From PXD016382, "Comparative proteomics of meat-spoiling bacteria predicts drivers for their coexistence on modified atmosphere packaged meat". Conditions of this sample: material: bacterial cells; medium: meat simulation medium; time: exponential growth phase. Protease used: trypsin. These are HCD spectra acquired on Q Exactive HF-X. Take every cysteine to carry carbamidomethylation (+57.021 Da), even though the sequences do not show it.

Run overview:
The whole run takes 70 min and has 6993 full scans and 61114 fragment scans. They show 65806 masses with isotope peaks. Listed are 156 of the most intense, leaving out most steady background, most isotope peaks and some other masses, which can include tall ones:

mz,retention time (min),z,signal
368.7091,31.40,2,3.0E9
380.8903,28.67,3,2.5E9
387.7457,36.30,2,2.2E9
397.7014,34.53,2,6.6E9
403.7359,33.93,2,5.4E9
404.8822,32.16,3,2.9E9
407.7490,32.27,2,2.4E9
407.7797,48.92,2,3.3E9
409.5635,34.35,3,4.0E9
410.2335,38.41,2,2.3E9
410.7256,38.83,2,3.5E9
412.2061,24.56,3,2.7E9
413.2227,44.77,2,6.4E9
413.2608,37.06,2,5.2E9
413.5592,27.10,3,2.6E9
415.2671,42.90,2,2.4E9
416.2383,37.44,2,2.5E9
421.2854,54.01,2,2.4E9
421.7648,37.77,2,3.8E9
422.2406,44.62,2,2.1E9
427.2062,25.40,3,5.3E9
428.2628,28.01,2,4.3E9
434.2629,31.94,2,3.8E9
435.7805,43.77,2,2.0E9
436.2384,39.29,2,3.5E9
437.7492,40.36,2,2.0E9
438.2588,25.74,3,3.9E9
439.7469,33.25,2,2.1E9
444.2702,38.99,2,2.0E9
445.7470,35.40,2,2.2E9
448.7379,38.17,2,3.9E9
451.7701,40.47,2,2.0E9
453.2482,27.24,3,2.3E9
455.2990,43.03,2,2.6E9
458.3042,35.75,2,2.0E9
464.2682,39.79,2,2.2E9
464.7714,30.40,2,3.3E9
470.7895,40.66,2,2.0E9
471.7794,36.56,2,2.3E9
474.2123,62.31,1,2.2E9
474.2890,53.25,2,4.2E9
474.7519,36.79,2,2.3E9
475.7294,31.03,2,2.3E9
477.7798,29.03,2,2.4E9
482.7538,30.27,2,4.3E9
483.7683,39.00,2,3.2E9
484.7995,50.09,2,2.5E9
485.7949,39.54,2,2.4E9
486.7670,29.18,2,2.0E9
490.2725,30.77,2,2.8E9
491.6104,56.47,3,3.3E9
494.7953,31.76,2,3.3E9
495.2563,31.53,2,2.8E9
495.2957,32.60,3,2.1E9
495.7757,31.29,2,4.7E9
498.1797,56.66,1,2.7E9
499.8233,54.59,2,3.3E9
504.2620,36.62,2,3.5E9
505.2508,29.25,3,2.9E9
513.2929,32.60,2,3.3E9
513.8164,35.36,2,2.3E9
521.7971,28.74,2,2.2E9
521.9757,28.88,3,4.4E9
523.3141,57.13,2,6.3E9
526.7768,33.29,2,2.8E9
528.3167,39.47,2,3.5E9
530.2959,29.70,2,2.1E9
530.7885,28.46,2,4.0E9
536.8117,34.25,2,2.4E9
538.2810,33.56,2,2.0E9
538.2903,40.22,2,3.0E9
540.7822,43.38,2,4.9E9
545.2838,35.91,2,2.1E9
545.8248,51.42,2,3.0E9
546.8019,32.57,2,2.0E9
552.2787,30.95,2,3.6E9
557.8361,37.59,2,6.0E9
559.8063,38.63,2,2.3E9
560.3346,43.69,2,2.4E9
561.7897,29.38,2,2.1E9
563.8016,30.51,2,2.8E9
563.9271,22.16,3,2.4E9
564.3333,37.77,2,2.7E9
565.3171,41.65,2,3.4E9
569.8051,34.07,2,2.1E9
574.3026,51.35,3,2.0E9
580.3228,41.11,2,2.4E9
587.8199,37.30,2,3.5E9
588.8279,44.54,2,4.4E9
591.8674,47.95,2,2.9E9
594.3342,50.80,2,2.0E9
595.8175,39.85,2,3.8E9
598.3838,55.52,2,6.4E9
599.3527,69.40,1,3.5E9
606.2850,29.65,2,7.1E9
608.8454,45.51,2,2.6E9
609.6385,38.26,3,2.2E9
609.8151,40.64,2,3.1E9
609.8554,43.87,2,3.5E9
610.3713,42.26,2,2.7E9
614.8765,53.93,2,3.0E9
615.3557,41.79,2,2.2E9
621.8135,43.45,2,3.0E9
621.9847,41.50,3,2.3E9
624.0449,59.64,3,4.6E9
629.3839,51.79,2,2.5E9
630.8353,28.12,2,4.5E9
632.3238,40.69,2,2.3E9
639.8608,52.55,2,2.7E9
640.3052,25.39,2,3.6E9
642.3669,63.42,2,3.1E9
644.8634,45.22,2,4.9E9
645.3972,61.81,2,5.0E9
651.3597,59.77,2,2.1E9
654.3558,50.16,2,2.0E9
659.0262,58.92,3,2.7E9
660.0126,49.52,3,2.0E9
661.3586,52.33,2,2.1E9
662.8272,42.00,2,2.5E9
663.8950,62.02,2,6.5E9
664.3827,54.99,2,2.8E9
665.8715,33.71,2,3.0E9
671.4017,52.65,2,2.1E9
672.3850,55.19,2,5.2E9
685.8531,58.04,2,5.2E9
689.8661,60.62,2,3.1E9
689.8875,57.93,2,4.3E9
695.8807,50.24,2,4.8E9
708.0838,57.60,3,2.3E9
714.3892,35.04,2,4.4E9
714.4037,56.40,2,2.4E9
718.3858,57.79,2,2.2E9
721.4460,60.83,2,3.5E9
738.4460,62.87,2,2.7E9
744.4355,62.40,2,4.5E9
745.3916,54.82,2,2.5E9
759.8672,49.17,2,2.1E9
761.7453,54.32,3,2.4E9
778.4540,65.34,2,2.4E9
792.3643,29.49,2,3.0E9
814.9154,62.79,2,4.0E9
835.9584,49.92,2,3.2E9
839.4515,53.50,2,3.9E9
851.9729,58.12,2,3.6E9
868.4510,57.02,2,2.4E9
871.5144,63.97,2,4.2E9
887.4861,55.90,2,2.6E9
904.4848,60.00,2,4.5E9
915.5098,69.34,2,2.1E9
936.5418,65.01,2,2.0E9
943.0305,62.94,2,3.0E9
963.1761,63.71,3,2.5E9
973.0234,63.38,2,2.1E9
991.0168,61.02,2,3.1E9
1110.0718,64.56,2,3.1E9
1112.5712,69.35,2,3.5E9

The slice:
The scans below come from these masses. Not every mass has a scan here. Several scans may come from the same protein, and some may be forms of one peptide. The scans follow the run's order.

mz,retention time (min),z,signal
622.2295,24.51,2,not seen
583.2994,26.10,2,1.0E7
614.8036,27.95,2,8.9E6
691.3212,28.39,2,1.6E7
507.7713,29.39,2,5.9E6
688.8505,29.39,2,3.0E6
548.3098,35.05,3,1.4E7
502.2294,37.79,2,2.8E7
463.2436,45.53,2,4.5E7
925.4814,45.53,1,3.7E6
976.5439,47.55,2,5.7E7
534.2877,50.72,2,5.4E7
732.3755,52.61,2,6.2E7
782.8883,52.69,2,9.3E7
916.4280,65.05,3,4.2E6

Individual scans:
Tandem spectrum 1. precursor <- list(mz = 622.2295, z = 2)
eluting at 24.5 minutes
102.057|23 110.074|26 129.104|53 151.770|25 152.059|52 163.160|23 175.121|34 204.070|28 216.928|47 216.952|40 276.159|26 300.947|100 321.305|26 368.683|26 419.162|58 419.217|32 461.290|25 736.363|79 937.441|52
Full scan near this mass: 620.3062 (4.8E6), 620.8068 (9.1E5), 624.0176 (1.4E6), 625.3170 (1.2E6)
Ions assigned: none made
Call: unknown

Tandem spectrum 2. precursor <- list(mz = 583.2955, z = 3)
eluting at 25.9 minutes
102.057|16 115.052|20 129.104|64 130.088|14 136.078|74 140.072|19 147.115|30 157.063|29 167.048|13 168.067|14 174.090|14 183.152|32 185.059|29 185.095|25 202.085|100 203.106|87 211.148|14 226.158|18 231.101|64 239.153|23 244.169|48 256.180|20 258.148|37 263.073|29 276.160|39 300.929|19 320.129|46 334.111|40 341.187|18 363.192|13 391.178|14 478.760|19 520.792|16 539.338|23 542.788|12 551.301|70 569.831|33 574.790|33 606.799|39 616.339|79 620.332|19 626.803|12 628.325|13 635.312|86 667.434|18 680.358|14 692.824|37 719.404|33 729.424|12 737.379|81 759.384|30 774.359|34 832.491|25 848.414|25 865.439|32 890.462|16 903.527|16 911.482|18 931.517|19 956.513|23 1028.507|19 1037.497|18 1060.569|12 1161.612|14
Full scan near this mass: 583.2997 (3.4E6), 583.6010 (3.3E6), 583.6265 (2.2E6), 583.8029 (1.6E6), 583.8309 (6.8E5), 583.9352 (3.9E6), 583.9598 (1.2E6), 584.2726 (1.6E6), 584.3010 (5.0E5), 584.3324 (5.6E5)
Ions assigned:
102.057,imm(E)
129.104,y1-18
130.088,y1-17
147.115,y1
203.106,a2
231.101,b2
258.148,y2-18
276.160,y2
341.187,int(PKD)
616.339,y5
729.424,y6
759.384,y13(2+)
931.517,y8
1060.569,y9
1161.612,y10
Call: TENNQTETTLPKDEK
Chance of being right: 90%
Protein: Peptidase (CKN69_02915, A0A7Z8CZN2)
Likely co-fragmented peptide: SNYDGPSYQGGQNHPK [z=3] - b2 202.085, y2 244.169, y6 680.358, y7 737.379, y8 865.439, y9 1028.507

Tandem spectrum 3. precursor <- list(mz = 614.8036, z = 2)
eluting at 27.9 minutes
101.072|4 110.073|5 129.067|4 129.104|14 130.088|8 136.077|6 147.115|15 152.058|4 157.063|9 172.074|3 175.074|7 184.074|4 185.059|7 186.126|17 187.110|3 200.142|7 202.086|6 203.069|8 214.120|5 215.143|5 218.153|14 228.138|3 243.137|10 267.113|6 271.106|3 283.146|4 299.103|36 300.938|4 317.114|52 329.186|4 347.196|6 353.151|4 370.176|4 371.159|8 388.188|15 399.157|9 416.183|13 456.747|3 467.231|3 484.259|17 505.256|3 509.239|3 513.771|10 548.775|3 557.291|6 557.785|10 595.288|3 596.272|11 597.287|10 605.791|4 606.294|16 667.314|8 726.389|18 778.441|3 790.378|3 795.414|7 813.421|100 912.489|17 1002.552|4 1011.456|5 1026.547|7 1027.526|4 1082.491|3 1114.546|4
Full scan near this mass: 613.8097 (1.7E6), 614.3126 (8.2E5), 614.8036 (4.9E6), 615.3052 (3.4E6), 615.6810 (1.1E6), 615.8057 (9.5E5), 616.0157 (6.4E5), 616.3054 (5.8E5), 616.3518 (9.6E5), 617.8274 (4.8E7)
Ions assigned:
110.073,imm(H)
129.104,y1-18
130.088,y1-17
147.115,y1
175.074,a2
184.074,int(SN-18)
185.059,b2-18
186.126,int(NV-28)
187.110,int(VS)
200.142,y2-18
202.086,int(SN)
203.069,b2
214.120,int(NV)
215.143,int(LE-28)
218.153,y2
243.137,int(LE)
267.113,int(EH)
299.103,b3-18
317.114,b3
329.186,y3-18
347.196,y3
388.188,a4
399.157,b4-17
416.183,b4
456.747,y8(2+)
467.231,y4-17
484.259,y4
505.256,y9-17(2+)
509.239,int(LEHE)
513.771,y9(2+)
548.775,y10-17(2+)
557.291,y10(2+)
595.288,y5-18
596.272,y5-17
605.791,precursor-18(2+)
606.294,precursor-17(2+)
726.389,y6
795.414,y7-18
813.421,y7
912.489,y8
1011.456,b9
1082.491,b10
Call: N[+0.9840]SNVSLEHEAK
Chance of being right: 55%
Other candidates: NSN[+0.9840]VSLEHEAK (45%)
Positional isomers that this scan does not fully resolve.
Protein: Fe-S cluster assembly protein SufB (sufB, A0AAW8RE25)

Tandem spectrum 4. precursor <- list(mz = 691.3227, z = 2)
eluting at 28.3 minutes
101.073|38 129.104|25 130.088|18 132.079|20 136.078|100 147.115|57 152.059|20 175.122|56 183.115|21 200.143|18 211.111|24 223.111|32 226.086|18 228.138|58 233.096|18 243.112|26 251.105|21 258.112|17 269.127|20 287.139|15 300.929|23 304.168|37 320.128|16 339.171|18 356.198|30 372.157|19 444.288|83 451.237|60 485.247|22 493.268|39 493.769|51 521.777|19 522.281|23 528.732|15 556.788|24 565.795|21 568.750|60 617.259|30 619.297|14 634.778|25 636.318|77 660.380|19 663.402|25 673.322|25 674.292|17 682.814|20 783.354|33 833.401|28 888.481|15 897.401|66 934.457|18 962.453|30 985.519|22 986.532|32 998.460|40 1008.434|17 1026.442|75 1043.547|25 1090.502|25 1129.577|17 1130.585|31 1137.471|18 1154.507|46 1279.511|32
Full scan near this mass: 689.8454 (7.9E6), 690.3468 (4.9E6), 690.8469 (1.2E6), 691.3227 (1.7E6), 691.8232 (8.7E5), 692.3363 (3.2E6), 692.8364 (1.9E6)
Ions assigned:
101.073,imm(Q)
175.122,y1
200.143,a2
211.111,b2-17
228.138,b2
287.139,y2-17
304.168,y2
339.171,b3-17
356.198,b3
372.157,int(NQE)
451.237,y3
485.247,b4
568.750,y9-18(2+)
619.297,y5-17
634.778,y10(2+)
636.318,y5
682.814,precursor-17(2+)
783.354,y6
833.401,y7-64
897.401,y7
962.453,y8-64
1008.434,y8-18
1026.442,y8
1090.502,y9-64
1137.471,y9-17
1154.507,y9
Call: INQENM[+15.9949]GQFER
Chance of being right: 99%
Protein: Fe-S cluster assembly protein SufB (sufB, A0AAW8RE25)

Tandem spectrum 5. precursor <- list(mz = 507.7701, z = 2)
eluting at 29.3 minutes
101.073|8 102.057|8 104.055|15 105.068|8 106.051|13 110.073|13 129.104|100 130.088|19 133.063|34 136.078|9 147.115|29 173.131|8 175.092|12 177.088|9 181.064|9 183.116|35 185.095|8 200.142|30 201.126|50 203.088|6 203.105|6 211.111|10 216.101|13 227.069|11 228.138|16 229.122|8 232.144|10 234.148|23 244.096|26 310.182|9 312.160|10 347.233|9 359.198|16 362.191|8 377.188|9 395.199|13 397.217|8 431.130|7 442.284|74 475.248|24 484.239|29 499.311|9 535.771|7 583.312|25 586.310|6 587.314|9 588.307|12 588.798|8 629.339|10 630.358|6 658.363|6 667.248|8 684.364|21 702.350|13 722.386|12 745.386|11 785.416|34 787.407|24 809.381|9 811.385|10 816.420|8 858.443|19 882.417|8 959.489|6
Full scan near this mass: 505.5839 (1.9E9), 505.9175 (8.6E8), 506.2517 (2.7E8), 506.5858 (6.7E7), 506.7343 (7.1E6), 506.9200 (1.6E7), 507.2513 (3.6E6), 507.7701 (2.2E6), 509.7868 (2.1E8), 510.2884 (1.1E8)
Ions assigned:
102.057,a1
129.104,y1-18
130.088,y1-17
136.078,imm(Y)
147.115,y1
201.126,a2
211.111,b2-18
229.122,b2
310.182,y2
312.160,b3-18
397.217,y3
484.239,y4
583.312,y5
684.364,y6
785.416,y7
Call: EVTTVSSYK via the M+1 peak
Chance of being right: 99%
Protein: Peptidase (CKN69_02915, A0A7Z8CZN2)

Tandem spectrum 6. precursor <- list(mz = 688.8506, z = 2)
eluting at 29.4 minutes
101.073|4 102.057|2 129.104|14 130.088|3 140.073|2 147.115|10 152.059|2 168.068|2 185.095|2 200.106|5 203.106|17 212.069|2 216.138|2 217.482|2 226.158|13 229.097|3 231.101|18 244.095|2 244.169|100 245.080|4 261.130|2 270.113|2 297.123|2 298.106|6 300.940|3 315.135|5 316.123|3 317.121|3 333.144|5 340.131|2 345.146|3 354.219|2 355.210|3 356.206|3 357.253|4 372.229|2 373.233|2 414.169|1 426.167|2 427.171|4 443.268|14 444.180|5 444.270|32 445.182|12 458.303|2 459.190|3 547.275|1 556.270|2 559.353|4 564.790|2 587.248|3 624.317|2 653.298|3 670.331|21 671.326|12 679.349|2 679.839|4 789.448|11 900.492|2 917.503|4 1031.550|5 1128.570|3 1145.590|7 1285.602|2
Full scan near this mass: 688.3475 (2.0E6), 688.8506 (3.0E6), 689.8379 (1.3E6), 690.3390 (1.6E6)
Ions assigned:
101.073,imm(Q)
102.057,imm(E)
129.104,y1-18
130.088,y1-17
147.115,y1
203.106,a2
226.158,y2-18
229.097,int(NN)
231.101,b2
244.095,int(EN)
244.169,y2
345.146,b3
357.253,y3
458.303,y4
459.190,b4
559.353,y5
564.790,y10-17(2+)
587.248,b5
679.349,precursor-18(2+)
679.839,precursor-17(2+)
789.448,y7
917.503,y8
1031.550,y9
1128.570,y10-17
1145.590,y10
Call: TENNQTETTLPK via the M+1 peak
Chance of being right: 99%
Protein: Peptidase (CKN69_02915, A0A7Z8CZN2)

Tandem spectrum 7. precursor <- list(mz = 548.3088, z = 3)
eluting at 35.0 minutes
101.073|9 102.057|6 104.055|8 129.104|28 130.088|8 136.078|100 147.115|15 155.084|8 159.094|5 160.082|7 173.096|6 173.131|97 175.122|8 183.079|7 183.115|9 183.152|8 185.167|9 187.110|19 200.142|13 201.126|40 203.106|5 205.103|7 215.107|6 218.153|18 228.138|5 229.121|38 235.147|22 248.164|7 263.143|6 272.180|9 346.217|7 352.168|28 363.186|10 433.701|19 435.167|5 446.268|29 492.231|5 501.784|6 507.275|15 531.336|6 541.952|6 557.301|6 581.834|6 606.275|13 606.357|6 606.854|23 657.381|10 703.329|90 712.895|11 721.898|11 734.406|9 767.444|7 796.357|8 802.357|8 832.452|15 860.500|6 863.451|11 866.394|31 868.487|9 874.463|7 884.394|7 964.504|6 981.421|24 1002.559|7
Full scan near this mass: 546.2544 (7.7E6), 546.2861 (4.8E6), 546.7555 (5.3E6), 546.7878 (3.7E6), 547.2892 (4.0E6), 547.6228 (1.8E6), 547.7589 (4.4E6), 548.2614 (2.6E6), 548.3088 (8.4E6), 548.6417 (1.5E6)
Ions assigned:
102.057,imm(E)
129.104,y1-18
130.088,y1-17
147.115,y1
173.131,a2
183.115,b2-18
201.126,b2
248.164,y2
446.268,y4
501.784,y9(2+)
606.854,y11(2+)
657.381,y12(2+)
712.895,y13-18(2+)
721.898,y13(2+)
874.463,y8
1002.559,y9
Call: TVETPIKEEAVPTTK
Chance of being right: 99%
Protein: Peptidase (CKN69_02915, A0A7Z8CZN2)
Likely co-fragmented peptide: IDYPNEGMR [z=2] - y1 175.122, b2 229.121, y3 363.186, y4 492.231, y5 606.275, y6 703.329, y7 866.394, y8 981.421

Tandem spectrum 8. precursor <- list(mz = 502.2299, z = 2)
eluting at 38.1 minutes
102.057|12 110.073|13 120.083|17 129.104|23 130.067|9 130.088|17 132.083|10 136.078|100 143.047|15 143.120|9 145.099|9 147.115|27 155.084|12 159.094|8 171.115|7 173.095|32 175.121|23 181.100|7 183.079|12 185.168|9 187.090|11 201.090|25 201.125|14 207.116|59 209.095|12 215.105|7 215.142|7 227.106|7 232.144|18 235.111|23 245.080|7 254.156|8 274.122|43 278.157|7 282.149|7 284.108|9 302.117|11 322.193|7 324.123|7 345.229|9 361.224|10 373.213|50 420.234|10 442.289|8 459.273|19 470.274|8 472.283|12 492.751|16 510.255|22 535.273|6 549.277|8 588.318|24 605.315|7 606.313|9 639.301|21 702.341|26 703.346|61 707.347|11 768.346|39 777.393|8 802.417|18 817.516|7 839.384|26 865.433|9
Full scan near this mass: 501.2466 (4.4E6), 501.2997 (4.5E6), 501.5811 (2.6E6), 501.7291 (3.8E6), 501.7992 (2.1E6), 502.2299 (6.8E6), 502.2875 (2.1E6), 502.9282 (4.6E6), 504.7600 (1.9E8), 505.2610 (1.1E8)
Ions assigned:
102.057,imm(E)
129.104,y1-18
130.088,y1-17
147.115,y1
159.094,imm(W)
274.122,a2
284.108,b2-18
302.117,b2
373.213,y3
472.283,y4
702.341,y6
Call: DWDDVPEK
Chance of being right: 95%
Protein: Fe-S cluster assembly protein SufB (sufB, A0AAW8RE25)

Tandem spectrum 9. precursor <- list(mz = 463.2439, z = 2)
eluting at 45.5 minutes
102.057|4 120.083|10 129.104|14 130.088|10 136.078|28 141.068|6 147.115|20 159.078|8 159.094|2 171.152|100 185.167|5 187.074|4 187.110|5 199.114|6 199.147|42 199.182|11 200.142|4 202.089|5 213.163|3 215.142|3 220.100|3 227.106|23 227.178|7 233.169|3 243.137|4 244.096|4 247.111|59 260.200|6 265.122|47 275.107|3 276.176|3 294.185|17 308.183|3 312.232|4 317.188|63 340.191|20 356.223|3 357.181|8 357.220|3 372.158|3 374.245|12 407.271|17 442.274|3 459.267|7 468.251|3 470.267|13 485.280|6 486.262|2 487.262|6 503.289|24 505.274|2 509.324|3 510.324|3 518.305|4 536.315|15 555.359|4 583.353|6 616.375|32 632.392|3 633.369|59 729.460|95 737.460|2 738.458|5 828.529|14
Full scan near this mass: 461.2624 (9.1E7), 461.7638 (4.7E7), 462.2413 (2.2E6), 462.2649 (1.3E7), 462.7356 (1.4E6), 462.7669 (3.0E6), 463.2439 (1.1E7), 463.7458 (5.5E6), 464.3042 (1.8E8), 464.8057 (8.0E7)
Ions assigned:
102.057,a1
120.083,imm(F)
129.104,y1-18
130.088,y1-17
136.078,imm(Y)
147.115,y1
265.122,a2
275.107,b2-18
276.176,y2-18
294.185,y2
308.183,y5-18(2+)
317.188,y5(2+)
340.191,int(PEL)
372.158,b3-18
407.271,y3
487.262,int(PELF)
518.305,y4-18
536.315,y4
633.369,y5
Call: EYPELFK
Chance of being right: 99%
Protein: Fe-S cluster assembly protein SufB (sufB, A0AAW8RE25)

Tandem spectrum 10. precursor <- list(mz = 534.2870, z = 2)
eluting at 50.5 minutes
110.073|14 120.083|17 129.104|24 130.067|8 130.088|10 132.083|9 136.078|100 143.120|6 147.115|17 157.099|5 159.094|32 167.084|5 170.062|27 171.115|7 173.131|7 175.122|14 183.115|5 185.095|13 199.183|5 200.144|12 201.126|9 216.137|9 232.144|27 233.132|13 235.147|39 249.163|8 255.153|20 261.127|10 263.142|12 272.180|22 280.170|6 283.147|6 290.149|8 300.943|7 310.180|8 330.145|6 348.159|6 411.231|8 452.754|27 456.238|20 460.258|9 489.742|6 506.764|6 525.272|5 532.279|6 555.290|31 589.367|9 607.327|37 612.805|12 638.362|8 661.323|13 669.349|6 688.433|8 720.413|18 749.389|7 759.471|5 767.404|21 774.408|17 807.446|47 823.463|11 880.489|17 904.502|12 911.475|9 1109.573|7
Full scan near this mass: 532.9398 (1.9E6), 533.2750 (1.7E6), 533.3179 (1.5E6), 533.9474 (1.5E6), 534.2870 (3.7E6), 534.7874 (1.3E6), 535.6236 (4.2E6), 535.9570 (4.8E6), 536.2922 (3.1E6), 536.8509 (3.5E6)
Ions assigned:
120.083,imm(F)
136.078,imm(Y)
175.122,y1
232.144,y2
233.132,a2
261.127,b2
330.145,b3-18
348.159,b3
452.754,y8(2+)
460.258,y4
607.327,y5
720.413,y6
807.446,y7
904.502,y8
Call: YPSIFLDGR
Chance of being right: 99%
Protein: Fe-S cluster assembly protein SufB (sufB, A0AAW8RE25)
Likely co-fragmented peptide: VYIDPTHLELEDR [z=3] - b2 263.142, y2 290.149, y4 532.279, y5 661.323, y6 774.408, y7 911.475, y9 1109.573

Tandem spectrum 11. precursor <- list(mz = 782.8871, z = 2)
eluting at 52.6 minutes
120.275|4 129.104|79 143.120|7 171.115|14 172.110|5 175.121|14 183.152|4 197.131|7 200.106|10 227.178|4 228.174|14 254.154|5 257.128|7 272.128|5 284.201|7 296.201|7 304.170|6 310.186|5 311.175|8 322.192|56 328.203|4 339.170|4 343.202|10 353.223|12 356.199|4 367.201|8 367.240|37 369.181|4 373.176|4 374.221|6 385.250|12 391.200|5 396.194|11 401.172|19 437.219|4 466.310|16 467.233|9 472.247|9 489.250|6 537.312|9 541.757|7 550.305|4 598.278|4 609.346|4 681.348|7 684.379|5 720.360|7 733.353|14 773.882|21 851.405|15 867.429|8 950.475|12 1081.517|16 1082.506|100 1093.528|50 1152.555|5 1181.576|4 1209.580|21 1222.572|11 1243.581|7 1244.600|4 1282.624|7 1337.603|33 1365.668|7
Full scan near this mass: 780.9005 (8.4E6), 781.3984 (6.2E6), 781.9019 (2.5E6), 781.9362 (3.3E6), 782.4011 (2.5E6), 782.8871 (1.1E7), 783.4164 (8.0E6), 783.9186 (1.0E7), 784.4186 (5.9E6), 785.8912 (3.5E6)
Ions assigned:
175.121,y1
228.174,b2
322.192,y2
343.202,b3
373.176,int(KDE)
437.219,y3
472.247,b4
550.305,y4
681.348,y5
733.353,y11(2+)
773.882,precursor-18(2+)
867.429,y6
1093.528,y8
1222.572,y9
1243.581,b10
1337.603,y10
Call: VKDEPEWMLDFR
Chance of being right: 99%
Protein: Fe-S cluster assembly protein SufB (sufB, A0AAW8RE25)
Likely co-fragmented peptide: QAGVGAMVMSEISER [z=2] - b2 200.106, b3 257.128, b4 356.199, y3 391.200, y6 720.360, y7 851.405, y8 950.475, y9 1081.517, y10 1152.555, y11 1209.580, y13 1365.668

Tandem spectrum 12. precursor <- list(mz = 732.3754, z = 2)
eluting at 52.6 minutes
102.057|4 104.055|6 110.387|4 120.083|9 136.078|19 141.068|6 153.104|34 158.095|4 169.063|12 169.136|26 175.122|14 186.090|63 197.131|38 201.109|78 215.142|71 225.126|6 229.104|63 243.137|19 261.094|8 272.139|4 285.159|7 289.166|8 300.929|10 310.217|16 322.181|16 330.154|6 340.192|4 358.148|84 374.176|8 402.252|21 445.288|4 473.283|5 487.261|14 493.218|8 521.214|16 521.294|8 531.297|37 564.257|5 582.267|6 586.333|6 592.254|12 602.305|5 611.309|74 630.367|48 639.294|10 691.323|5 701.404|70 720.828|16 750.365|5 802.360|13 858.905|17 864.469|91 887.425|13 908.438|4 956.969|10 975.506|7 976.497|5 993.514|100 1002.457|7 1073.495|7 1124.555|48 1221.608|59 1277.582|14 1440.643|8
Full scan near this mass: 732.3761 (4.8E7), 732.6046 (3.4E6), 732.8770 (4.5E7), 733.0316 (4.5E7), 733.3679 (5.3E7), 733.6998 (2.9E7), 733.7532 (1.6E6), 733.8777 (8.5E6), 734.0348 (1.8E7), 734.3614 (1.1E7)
Ions assigned:
102.057,a1
104.055,imm(M)
136.078,imm(Y)
158.095,y1-17
175.122,y1
201.109,int(PM-28)
215.142,a2
225.126,b2-18
229.104,int(PM)
243.137,b2
261.094,int(ME)
272.139,y2-17
289.166,y2
322.181,b3-18
340.192,b3
358.148,int(PME)
402.252,y3
521.214,int(PMEY)
531.297,y4
582.267,b5-18
592.254,int(PMEYA)
602.305,y10-18(2+)
611.309,y10(2+)
630.367,y5
691.323,int(PMEYAV)
701.404,y6
864.469,y7
975.506,y8-18
993.514,y8
1124.555,y9
1221.608,y10
Call: ELPMEYAVELNR
Chance of being right: 99%
Protein: Fe-S cluster assembly protein SufB (sufB, A0AAW8RE25)
Likely co-fragmented peptide: ANVPVLYYGFADHNDFQAR [z=3] - b2 186.090, b3 285.159, y4 521.294, y6 750.365, y7 887.425, y8 1002.457, y9 1073.495, y11 1277.582, y12 1440.643

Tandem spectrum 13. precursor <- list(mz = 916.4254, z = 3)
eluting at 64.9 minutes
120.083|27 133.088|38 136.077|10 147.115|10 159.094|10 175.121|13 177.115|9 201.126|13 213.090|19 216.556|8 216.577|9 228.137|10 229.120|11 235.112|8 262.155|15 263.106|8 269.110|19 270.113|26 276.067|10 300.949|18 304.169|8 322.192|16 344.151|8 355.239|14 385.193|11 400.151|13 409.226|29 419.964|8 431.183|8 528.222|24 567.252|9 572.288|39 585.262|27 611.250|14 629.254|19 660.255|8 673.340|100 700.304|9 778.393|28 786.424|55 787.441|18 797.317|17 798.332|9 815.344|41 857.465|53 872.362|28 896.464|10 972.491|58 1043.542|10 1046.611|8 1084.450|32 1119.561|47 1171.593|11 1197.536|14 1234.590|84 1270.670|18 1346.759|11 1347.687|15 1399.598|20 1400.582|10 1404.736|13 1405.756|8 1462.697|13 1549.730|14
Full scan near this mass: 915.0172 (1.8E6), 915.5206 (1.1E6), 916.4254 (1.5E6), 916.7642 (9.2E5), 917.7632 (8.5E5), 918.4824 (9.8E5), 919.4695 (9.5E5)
Ions assigned:
120.083,imm(F)
136.077,imm(Y)
159.094,imm(W)
175.121,y1
201.126,int(LS)
213.090,int(PD)
229.120,int(DL)
235.112,int(FS)
262.155,y2
263.106,int(DF)
269.110,b2
270.113,int(GPD)
344.151,int(DID)
400.151,b3
409.226,y3
431.183,int(DLSD)
572.288,y4
611.250,b5-18
629.254,b5
673.340,y5
700.304,b12(2+)
786.424,y6
815.344,b6
857.465,y7
872.362,b7
972.491,y8
1084.450,b9
1119.561,y9
1197.536,b10
1234.590,y10
1347.687,y11
1399.598,b12
1462.697,y12
1549.730,y13
Call: MHMQTWGPDLSDIDFDAITYFSR via the M+1 peak
Chance of being right: 99%
Protein: Fe-S cluster assembly protein SufB (sufB, A0AAW8RE25)

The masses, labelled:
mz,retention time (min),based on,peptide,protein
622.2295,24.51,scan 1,not assigned,-
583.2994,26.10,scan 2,TENNQTETTLPKDEK,Peptidase (A0A7Z8CZN2)
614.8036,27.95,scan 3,N[+0.9840]SNVSLEHEAK (site uncertain),sufB
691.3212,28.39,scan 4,INQENM[+15.9949]GQFER,sufB
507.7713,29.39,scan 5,EVTTVSSYK via the M+1 peak,Peptidase (A0A7Z8CZN2)
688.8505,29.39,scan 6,TENNQTETTLPK via the M+1 peak,Peptidase (A0A7Z8CZN2)
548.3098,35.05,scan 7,TVETPIKEEAVPTTK,Peptidase (A0A7Z8CZN2)
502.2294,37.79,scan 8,DWDDVPEK,sufB
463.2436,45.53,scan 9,EYPELFK,sufB
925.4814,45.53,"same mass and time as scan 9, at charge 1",EYPELFK,sufB
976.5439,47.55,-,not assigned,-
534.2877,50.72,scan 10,YPSIFLDGR,sufB
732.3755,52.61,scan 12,ELPMEYAVELNR,sufB
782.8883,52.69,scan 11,VKDEPEWMLDFR,sufB
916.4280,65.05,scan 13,MHMQTWGPDLSDIDFDAITYFSR via the M+1 peak,sufB

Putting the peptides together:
- Scans 2, 5, 6 and 7: 4 peptides of Peptidase (CKN69_02915, A0A7Z8CZN2). These scans cover residues 49-63, 75-89 and 572-580 of its 1351 residues.
- Scans 3, 4, 8, 9, 10, 11, 12 and 13: 8 peptides of Fe-S cluster assembly protein SufB (sufB, A0AAW8RE25). These scans cover residues 39-50, 60-82, 90-97, 151-157, 203-213, 298-306, 395-405 and 442-453 of its 464 residues.